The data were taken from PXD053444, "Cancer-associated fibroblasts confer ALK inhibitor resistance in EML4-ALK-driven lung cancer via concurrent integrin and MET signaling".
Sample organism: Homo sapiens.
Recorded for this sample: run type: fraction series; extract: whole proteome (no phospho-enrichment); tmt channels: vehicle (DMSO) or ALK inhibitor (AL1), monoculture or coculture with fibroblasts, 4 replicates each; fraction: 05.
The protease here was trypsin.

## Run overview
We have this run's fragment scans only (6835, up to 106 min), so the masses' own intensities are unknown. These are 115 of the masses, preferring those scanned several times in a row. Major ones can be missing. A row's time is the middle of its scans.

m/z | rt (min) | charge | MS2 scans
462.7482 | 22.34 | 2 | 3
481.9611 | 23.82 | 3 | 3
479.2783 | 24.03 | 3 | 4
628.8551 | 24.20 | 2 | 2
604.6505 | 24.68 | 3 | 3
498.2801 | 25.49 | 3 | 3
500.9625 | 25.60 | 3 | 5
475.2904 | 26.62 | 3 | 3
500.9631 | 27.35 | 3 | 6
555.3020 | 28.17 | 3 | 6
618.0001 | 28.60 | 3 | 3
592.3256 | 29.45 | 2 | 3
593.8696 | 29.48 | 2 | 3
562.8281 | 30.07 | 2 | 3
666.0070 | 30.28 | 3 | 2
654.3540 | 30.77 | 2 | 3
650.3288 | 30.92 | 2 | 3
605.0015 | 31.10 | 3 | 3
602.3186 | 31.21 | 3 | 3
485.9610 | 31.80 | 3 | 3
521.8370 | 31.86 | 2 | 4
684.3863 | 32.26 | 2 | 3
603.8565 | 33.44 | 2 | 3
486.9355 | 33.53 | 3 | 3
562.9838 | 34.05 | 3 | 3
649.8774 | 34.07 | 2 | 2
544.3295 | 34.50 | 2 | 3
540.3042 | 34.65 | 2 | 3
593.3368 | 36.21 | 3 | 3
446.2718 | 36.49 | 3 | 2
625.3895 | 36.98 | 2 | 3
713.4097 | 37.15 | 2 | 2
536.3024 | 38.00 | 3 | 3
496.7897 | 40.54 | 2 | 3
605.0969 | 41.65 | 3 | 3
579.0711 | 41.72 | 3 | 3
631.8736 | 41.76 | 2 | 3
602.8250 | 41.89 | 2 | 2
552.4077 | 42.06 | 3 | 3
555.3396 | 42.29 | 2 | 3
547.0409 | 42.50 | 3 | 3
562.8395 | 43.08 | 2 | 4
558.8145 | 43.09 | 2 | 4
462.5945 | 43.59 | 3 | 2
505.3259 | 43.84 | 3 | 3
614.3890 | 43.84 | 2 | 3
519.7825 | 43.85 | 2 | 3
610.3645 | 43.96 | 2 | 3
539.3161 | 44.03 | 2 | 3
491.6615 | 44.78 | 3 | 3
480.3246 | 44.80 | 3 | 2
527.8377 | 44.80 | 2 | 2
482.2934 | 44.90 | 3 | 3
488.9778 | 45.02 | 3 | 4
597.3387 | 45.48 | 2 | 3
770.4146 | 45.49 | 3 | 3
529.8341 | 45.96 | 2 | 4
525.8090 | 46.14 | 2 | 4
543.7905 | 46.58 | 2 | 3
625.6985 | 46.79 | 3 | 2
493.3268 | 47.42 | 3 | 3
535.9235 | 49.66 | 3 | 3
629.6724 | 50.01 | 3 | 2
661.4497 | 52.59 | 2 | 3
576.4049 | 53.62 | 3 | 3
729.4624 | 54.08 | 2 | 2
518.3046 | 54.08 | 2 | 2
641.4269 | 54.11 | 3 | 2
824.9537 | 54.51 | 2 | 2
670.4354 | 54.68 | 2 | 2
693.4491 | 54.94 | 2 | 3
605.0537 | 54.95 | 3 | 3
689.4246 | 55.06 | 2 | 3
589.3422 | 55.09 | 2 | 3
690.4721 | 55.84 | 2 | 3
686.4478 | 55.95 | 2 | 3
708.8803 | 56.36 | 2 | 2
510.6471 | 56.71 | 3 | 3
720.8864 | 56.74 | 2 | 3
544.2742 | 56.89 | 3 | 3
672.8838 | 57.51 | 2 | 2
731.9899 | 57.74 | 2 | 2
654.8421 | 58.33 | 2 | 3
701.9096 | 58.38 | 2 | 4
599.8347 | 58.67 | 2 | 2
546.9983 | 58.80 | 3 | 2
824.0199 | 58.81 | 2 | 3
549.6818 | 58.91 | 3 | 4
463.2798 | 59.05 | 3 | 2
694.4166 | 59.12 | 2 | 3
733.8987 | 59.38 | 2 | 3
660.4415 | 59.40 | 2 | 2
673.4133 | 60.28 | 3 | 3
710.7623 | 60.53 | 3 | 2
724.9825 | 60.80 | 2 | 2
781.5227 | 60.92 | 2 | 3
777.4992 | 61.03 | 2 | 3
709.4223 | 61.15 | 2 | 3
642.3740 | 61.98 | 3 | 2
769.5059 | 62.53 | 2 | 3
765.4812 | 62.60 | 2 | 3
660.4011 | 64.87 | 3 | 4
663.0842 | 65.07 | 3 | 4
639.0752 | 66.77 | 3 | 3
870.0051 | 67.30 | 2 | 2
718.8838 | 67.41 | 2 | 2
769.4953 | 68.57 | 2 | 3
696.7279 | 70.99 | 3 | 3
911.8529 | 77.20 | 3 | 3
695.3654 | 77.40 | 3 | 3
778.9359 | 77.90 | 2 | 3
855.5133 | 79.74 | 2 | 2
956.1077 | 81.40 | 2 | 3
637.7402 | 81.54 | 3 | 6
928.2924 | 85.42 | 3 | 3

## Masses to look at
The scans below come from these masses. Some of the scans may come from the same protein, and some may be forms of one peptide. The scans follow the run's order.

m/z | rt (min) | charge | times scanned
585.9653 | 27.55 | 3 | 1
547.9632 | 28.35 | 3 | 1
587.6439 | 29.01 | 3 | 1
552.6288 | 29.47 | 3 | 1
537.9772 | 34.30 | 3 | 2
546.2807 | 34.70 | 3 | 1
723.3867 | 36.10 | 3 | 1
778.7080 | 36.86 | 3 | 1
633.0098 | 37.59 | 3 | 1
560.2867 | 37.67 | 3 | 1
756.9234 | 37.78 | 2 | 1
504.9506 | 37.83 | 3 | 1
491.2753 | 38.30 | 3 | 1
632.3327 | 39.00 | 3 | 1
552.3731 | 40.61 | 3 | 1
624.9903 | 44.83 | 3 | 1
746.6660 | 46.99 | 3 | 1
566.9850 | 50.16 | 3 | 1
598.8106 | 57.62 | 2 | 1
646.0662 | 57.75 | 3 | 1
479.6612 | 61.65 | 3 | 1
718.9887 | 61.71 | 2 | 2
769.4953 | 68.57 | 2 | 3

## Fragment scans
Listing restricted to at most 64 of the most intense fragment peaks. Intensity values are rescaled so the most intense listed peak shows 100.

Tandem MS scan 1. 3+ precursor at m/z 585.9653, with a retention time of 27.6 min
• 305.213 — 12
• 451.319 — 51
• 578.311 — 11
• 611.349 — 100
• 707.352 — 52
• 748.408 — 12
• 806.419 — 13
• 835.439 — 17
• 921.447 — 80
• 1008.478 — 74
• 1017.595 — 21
Peak labels: y2 611.349; b6 921.447; b7 1008.478; b4 707.352; y1 451.319; y4 835.439; b5 806.419; y3 748.408; intact tag 305.213; b3 578.311
Leading candidate: [TMTpro]-GSEEVDSHC[Carbamidomethyl]K[TMTpro]
Match probability: 0.99

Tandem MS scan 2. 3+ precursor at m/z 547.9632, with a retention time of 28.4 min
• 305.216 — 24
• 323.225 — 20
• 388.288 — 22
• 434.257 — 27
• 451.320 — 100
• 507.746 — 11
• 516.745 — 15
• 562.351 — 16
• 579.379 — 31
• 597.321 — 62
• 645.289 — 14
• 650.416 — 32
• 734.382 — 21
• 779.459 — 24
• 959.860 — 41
Peak labels: y1 451.320; b2 597.321; y3 650.416; y2 579.379; b1 434.257; intact tag 305.216; y4 779.459; b3 734.382; y2-NH3 562.351
Leading candidate: [TMTpro]-EYHEEAQK[TMTpro]
Match probability: 0.99

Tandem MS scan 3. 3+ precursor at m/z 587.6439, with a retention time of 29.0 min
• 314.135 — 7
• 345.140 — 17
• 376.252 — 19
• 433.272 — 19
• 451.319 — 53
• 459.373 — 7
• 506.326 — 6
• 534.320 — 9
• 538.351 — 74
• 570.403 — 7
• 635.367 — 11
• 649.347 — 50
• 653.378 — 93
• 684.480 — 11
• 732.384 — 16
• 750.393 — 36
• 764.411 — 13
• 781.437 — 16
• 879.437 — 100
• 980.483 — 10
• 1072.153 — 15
Peak labels: b5 879.437; y3 653.378; y2 538.351; y1 451.319; b3 649.347; b4 750.393; b1 433.272; internal TQD 345.140; b4-H2O 732.384; y4 781.437; y4-NH3 764.411; y3-H2O 635.367; b6 980.483; b2 534.320; a2 506.326
Leading candidate: [TMTpro]-QTDTETQDSK[TMTpro]
Match probability: 0.99

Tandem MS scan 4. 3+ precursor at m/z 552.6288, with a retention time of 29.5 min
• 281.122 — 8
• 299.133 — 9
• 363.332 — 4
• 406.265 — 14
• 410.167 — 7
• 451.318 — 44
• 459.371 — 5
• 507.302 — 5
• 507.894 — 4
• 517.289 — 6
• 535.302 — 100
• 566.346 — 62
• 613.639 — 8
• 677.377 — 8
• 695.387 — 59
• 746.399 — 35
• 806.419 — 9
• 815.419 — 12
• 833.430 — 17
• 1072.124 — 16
Peak labels: b2 535.302; y2 566.346; y3 695.387; y1 451.318; b4 746.399; b5 833.430; b1 406.265; b5-H2O 815.419; y4-NH3 806.419; internal PNS 299.133; internal PNS-H2O 281.122; y3-H2O 677.377; b2-H2O 517.289
Leading candidate: [TMTpro]-TEPNSQEDK[TMTpro]
Match probability: 0.99

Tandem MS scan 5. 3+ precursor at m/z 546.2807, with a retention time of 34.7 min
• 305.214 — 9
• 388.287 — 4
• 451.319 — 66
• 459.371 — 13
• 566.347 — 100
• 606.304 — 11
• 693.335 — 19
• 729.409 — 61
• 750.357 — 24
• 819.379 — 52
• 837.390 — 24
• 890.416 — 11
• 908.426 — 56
Peak labels: y2 566.347; y1 451.319; y3 729.409; b7 908.426; b6-H2O 819.379; b6 837.390; b5 750.357; b4 693.335; b3 606.304; b7-H2O 890.416; intact tag 305.214
Leading candidate: [TMTpro]-EDGSGSAYDK[TMTpro]
Match probability: 0.99

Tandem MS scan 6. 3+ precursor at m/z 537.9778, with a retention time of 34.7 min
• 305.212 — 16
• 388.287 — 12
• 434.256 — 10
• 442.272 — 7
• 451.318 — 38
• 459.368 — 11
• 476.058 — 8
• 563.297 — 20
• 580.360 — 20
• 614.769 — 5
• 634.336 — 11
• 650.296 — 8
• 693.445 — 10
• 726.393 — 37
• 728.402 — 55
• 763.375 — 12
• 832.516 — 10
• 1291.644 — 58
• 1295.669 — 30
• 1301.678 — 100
Peak labels: y1 451.318; y2 580.360; b2 563.297; intact tag 305.212; b4 763.375; b3 634.336; y3 693.445; y4-NH3 832.516; b1 434.256
Leading candidate: [TMTpro]-EEAERLEK[TMTpro]
Match probability: 0.99

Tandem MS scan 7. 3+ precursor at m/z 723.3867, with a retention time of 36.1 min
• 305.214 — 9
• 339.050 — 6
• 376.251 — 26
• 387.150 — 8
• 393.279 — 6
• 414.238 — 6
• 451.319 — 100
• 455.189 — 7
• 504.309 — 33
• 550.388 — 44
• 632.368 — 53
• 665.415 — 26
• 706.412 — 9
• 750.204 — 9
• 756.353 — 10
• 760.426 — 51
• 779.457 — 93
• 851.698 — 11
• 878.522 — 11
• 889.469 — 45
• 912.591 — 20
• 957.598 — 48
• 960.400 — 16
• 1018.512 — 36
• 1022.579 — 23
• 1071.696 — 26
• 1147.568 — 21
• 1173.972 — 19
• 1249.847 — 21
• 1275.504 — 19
Peak labels: y1 451.319; y4 779.457; b3 632.368; b4 760.426; b5 889.469; y2 550.388; b6 1018.512; b2 504.309; b1 376.251; y3 665.415; y7 1022.579; y5 878.522; intact tag 305.214; internal QEE 387.150
Leading candidate: [TMTpro]-AQQQEEQGSVNDVK[TMTpro]
Match probability: 0.99

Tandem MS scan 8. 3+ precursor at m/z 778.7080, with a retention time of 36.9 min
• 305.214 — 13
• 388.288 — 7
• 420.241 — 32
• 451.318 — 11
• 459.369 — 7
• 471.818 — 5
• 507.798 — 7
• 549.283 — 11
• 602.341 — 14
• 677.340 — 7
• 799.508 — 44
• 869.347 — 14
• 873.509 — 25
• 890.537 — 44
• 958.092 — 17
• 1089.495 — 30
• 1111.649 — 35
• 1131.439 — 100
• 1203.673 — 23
Peak labels: b6 1131.439; y5 890.537; b1 420.241; y5-NH3 873.509; y8 1203.673; b4 869.347; y8++ 602.341; intact tag 305.214; b2 549.283; y1 451.318
Leading candidate: [TMTpro]-DEC[Carbamidomethyl]C[Carbamidomethyl]FDANQPEGRK[TMTpro]
Match probability: 0.90

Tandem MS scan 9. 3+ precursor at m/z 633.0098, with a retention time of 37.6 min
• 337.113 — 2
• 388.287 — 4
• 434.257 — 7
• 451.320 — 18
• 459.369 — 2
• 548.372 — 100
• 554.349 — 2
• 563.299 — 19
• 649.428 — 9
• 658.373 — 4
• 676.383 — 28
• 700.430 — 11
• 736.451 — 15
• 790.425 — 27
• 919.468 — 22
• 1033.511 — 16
Peak labels: y2 548.372; b3 676.383; b4 790.425; b5 919.468; b2 563.299; y1 451.320; b6 1033.511; y4 736.451; b1 434.257; b3-H2O 658.373
Leading candidate: [TMTpro]-EELNENQSTPK[TMTpro]
Match probability: 0.99

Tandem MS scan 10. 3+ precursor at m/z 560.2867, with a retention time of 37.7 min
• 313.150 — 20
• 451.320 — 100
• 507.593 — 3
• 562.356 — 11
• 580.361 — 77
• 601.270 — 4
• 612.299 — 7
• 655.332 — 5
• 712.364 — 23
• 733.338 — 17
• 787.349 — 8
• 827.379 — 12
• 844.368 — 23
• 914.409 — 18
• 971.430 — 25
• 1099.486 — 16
Peak labels: y1 451.320; y2 580.361; b10 971.430; y10++ 712.364; b4 313.150; b9 914.409; b11 1099.486; b8 827.379; y2-H2O 562.356; b6 655.332
Leading candidate: [Acetyl]-AAAGWRDGSGQEK[TMTpro]
Match probability: 0.99

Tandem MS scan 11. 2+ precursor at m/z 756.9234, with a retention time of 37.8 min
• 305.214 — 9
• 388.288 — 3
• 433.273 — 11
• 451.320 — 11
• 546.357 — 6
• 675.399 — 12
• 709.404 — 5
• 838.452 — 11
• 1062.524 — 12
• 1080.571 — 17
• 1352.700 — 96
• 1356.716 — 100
Peak labels: y6 1080.571; b6 1062.524; b3 675.399; y1 451.320; y4 838.452; b1 433.273; intact tag 305.214; b2 546.357; y3 709.404
Leading candidate: [TMTpro]-QLEEEEK[TMTpro]
Match probability: 0.99

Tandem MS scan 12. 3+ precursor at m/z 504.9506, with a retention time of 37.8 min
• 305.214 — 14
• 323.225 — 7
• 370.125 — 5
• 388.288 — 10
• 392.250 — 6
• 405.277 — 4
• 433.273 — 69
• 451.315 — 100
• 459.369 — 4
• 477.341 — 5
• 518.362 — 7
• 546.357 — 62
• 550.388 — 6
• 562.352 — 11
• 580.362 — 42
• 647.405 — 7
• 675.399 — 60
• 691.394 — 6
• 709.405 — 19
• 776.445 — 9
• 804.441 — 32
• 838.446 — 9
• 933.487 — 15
Same neutral mass as scan 11, at another charge and at about the same time. Shared peaks include that scan's b1, b2, b3, y1, y3 and y4.
Peak labels: y1 451.315; b1 433.273; b2 546.357; b3 675.399; y2 580.362; b4 804.441; y3 709.405; b5 933.487; intact tag 305.214; y2-H2O 562.352; y4 838.446; a4 776.445; a3 647.405; a2 518.362; y3-H2O 691.394; a1 405.277
Leading candidate: [TMTpro]-QLEEEEK[TMTpro]
Match probability: 0.99

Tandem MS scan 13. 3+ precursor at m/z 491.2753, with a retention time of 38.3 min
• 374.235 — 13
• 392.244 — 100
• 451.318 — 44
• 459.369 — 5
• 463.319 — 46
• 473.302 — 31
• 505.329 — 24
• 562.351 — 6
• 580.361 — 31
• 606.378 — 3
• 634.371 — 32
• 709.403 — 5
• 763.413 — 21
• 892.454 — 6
Peak labels: b1 392.244; y1 451.318; b3 634.371; y2 580.361; b2 505.329; b4 763.413; b5 892.454; y2-H2O 562.351; y3 709.403; a3 606.378
Leading candidate: [TMTpro]-SLEEEEK[TMTpro]
Match probability: 0.90
Next best: [TMTpro]-SIEEEEK[TMTpro] 0.05
The I/L forms fit the peaks equally well.

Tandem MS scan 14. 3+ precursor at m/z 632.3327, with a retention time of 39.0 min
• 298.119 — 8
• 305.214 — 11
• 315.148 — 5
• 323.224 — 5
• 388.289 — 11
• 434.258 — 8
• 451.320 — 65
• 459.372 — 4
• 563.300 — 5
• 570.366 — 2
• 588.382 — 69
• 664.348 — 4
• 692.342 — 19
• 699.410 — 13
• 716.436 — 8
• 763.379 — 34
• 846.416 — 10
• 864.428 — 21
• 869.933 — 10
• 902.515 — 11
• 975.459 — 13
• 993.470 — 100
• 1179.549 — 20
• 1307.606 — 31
Peak labels: b6 993.470; y2 588.382; y1 451.320; b4 763.379; b8 1307.606; b5 864.428; b7 1179.549; b3 692.342; b6-H2O 975.459; y3-NH3 699.410; y4 902.515; intact tag 305.214; b5-H2O 846.416; b1 434.258; y3 716.436; internal WQ 315.148; b2 563.300; a3 664.348; y2-H2O 570.366
Leading candidate: [TMTpro]-EEEATEWQHK[TMTpro]
Match probability: 0.99

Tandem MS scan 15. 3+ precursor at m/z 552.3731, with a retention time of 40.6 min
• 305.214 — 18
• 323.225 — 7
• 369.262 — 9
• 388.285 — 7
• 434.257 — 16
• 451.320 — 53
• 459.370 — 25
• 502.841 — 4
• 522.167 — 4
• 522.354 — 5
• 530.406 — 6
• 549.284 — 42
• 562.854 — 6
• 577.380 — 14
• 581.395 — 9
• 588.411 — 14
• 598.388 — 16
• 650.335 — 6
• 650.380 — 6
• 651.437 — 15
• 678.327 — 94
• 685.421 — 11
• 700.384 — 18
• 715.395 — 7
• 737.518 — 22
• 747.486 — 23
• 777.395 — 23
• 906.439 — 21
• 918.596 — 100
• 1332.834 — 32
Peak labels: y6 918.596; y1 451.320; b1 737.518; intact tag 305.214; y3 651.437; b1++ 369.262; b4++ 502.841
Leading candidate: [TMTpro]-K[TMTpro]PGLVTK[TMTpro]
Match probability: 0.70

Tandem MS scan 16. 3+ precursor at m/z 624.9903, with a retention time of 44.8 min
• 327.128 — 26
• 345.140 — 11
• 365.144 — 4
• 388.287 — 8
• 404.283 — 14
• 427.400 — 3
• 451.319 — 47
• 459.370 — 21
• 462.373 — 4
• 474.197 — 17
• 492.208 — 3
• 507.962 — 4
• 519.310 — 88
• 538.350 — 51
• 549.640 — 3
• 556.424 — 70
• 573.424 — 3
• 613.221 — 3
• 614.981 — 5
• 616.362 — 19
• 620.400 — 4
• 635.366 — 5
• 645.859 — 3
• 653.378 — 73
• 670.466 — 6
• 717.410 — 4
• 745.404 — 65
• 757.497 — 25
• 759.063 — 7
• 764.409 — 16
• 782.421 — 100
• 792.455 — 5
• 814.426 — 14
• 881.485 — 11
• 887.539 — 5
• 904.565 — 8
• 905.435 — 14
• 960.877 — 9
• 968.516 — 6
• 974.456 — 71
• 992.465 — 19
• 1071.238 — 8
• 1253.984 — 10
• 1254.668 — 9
Peak labels: y4 782.421; b2 519.310; y3 653.378; b6-H2O 974.456; b4 745.404; y2 538.350; y1 451.319; b3 616.362; b6 992.465; y4-H2O 764.409; b5 905.435; b1 404.283; y5 881.485; y6 968.516; y3-H2O 635.366; a4 717.410
Leading candidate: [TMTpro]-VDPEC[Carbamidomethyl]SVEDSK[TMTpro]
Match probability: 0.99

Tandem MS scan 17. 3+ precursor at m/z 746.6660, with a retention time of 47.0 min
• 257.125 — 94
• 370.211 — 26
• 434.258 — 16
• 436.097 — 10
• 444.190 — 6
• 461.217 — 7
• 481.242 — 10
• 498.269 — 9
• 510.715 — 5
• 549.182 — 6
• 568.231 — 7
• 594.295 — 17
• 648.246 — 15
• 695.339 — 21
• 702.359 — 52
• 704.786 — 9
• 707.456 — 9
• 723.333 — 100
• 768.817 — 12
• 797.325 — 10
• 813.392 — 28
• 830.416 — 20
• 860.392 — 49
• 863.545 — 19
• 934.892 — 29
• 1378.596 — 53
Peak labels: b3 723.333; y2 257.125; y11 1378.596; y6 702.359; b4 860.392; b12++ 934.892; y7-NH3 813.392; y3 370.211; a3 695.339; y7 830.416; b2 594.295; b1 434.258; b7++ 648.246; b9++ 768.817; internal C[Carbamidomethyl]DC[Carbamidomethyl] 436.097; b10++ 797.325; y4-NH3 481.242; y4 498.269; b8++ 704.786; b6++ 568.231; internal QGFQ 461.217; internal C[Carbamidomethyl]DC[Carbamidomethyl]L 549.182; b5++ 510.715
Leading candidate: [TMTpro]-EC[Carbamidomethyl]EHC[Carbamidomethyl]DC[Carbamidomethyl]LQGFQLTH
Match probability: 0.90

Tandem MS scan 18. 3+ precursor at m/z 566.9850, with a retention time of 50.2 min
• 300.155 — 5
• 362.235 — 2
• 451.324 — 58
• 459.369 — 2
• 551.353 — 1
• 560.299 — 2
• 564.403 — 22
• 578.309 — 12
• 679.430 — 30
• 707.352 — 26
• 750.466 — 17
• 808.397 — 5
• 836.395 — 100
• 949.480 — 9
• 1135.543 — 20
Peak labels: b5 836.395; y1 451.324; y3 679.430; b4 707.352; y2 564.403; b8 1135.543; y4 750.466; b3 578.309; b6 949.480; a5 808.397; internal LAD 300.155; b3-H2O 560.299; b1 362.235
Leading candidate: [TMTpro]-GSEEELADIK[TMTpro]
Match probability: 0.99

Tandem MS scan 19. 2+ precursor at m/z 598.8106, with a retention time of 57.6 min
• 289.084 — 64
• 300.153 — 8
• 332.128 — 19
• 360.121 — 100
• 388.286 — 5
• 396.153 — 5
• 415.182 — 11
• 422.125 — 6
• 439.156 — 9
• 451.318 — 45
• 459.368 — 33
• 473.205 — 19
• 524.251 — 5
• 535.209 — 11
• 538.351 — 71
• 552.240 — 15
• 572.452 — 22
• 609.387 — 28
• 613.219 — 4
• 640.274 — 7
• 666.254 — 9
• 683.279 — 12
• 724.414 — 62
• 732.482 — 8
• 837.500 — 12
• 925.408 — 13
Peak labels: b3 360.121; y2 538.351; b2 289.084; y4 724.414; y1 451.318; y3 609.387; b4 473.205; a3 332.128; y5 837.500; internal DALD 415.182; internal DAL 300.153
Leading candidate: [Acetyl]-MDALDASK[TMTpro]
Match probability: 0.99

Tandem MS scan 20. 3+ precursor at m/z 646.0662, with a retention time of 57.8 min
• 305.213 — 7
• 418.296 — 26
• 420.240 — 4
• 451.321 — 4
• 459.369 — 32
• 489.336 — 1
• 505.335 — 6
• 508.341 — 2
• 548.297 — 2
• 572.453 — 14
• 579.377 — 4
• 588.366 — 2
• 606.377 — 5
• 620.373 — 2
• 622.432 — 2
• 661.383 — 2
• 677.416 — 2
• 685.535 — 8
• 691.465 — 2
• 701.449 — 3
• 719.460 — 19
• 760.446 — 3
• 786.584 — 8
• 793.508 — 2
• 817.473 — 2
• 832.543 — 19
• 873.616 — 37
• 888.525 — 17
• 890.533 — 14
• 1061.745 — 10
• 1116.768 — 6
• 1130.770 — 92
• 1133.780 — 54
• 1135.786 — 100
Peak labels: intact tag 305.213; b1 420.240; y1 451.321; y3 579.377; b4 760.446; b3 661.383; b5 817.473; y5 793.508; y2 508.341; b2 548.297
Leading candidate: [TMTpro]-DQLVGLGRTLAGK[TMTpro]
Match probability: 0.90

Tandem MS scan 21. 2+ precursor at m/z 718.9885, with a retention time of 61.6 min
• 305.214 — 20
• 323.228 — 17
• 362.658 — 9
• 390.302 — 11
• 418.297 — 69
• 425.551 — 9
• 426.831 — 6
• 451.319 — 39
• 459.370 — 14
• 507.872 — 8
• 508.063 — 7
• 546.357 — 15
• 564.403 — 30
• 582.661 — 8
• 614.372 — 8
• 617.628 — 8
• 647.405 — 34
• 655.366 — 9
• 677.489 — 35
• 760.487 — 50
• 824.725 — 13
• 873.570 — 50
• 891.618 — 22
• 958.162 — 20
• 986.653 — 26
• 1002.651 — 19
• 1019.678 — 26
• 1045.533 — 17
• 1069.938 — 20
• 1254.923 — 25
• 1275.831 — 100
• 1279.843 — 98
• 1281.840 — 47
Peak labels: b1 418.297; b5 873.570; b4 760.487; y1 451.319; y3 677.489; b3 647.405; y2 564.403; y6 1019.678; b6 986.653; y5 891.618; intact tag 305.214; y6-NH3 1002.651; b2 546.357; a1 390.302
Leading candidate: [TMTpro]-IQTIILK[TMTpro]
Match probability: 0.99

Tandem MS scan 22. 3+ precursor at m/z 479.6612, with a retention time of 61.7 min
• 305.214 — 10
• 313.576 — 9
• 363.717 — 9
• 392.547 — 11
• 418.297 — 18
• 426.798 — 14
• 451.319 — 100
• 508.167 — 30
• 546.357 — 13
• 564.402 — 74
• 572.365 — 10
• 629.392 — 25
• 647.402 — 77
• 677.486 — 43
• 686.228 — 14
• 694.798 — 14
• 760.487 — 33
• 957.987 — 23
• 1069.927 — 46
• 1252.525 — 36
The same neutral mass as scan 21, at another charge and at about the same time. Shared peaks include scan 21's b1, b2, b3, b4, y1, y2 and y3.
Peak labels: y1 451.319; b3 647.402; y2 564.402; y3 677.486; b4 760.487; b3-H2O 629.392; b1 418.297; b2 546.357; intact tag 305.214
Leading candidate: [TMTpro]-IQTIILK[TMTpro]
Match probability: 0.99

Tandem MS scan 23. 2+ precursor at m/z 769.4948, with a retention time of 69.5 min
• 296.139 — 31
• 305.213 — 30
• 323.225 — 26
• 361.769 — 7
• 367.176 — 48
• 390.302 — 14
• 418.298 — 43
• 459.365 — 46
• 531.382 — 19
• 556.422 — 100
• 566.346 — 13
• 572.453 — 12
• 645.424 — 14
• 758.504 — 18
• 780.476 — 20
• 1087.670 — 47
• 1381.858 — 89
Peak labels: b7 1087.670; b1 418.298; intact tag 305.213; y4 780.476; b2 531.382; b4 758.504; b3 645.424; a1 390.302; y2 566.346
Leading candidate: [TMTpro]-IINILTDK[TMTpro]
Match probability: 0.99

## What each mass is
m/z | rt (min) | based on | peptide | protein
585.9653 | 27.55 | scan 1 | [TMTpro]-GSEEVDSHC[Carbamidomethyl]K[TMTpro] | LAS1L
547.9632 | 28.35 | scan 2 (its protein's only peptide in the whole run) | [TMTpro]-EYHEEAQK[TMTpro] | SEMA4C (rests on one peptide)
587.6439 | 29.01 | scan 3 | [TMTpro]-QTDTETQDSK[TMTpro] | LRBA
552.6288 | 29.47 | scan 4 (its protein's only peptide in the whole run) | [TMTpro]-TEPNSQEDK[TMTpro] | LIMCH1 (rests on one peptide)
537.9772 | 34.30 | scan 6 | [TMTpro]-EEAERLEK[TMTpro] | RDX
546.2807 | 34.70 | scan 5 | [TMTpro]-EDGSGSAYDK[TMTpro] | RRAGC
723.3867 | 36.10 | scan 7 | [TMTpro]-AQQQEEQGSVNDVK[TMTpro] | LAS1L
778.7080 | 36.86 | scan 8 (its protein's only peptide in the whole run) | [TMTpro]-DEC[Carbamidomethyl]C[Carbamidomethyl]FDANQPEGRK[TMTpro] | ADAM10 (rests on one peptide)
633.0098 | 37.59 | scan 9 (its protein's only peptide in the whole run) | [TMTpro]-EELNENQSTPK[TMTpro] | TAOK1 (rests on one peptide)
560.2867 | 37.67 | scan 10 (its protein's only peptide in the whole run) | [Acetyl]-AAAGWRDGSGQEK[TMTpro] | RRAS2 (rests on one peptide)
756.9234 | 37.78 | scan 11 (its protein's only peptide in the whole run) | [TMTpro]-QLEEEEK[TMTpro] | MPHOSPH6 (or a close relative) (rests on one peptide)
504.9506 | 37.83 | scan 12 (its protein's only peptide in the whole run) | [TMTpro]-QLEEEEK[TMTpro] | MPHOSPH6 (or a close relative) (rests on one peptide)
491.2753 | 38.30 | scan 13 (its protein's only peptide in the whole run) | [TMTpro]-SLEEEEK[TMTpro] | DHX29 (or a close relative) (rests on one peptide)
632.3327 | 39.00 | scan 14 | [TMTpro]-EEEATEWQHK[TMTpro] | RDX
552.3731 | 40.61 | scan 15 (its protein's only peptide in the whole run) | [TMTpro]-K[TMTpro]PGLVTK[TMTpro] (uncertain) | ALDH1L2, if the peptide is right (rests on one peptide)
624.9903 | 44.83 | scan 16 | [TMTpro]-VDPEC[Carbamidomethyl]SVEDSK[TMTpro] | AHNAK2
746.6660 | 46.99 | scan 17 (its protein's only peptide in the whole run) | [TMTpro]-EC[Carbamidomethyl]EHC[Carbamidomethyl]DC[Carbamidomethyl]LQGFQLTH | TUBB6 (rests on one peptide)
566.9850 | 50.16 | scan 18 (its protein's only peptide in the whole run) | [TMTpro]-GSEEELADIK[TMTpro] | DNAJC9 (rests on one peptide)
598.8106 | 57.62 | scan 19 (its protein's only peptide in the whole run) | [Acetyl]-MDALDASK[TMTpro] | UBA7 (rests on one peptide)
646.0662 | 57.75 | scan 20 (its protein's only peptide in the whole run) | [TMTpro]-DQLVGLGRTLAGK[TMTpro] | ELP1 (rests on one peptide)
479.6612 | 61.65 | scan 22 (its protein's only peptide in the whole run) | [TMTpro]-IQTIILK[TMTpro] | FAS (rests on one peptide)
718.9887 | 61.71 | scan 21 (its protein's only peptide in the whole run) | [TMTpro]-IQTIILK[TMTpro] | FAS (rests on one peptide)
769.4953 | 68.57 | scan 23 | [TMTpro]-IINILTDK[TMTpro] | LRBA

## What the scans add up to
- Scans 1 and 7: 2 peptides of Ribosomal biogenesis protein LAS1L (LAS1L, Q9Y4W2). These scans cover residues 248-257 and 552-565 of its 734 residues.
- Scans 3 and 23: 2 peptides of Lipopolysaccharide-responsive and beige-like anchor protein (LRBA, P50851). These scans cover residues 1166-1175 and 1957-1964 of its 2863 residues.
- Scans 6 and 14: 2 peptides of Radixin (RDX, P35241). These scans cover residues 384-391 and 439-448 of its 583 residues.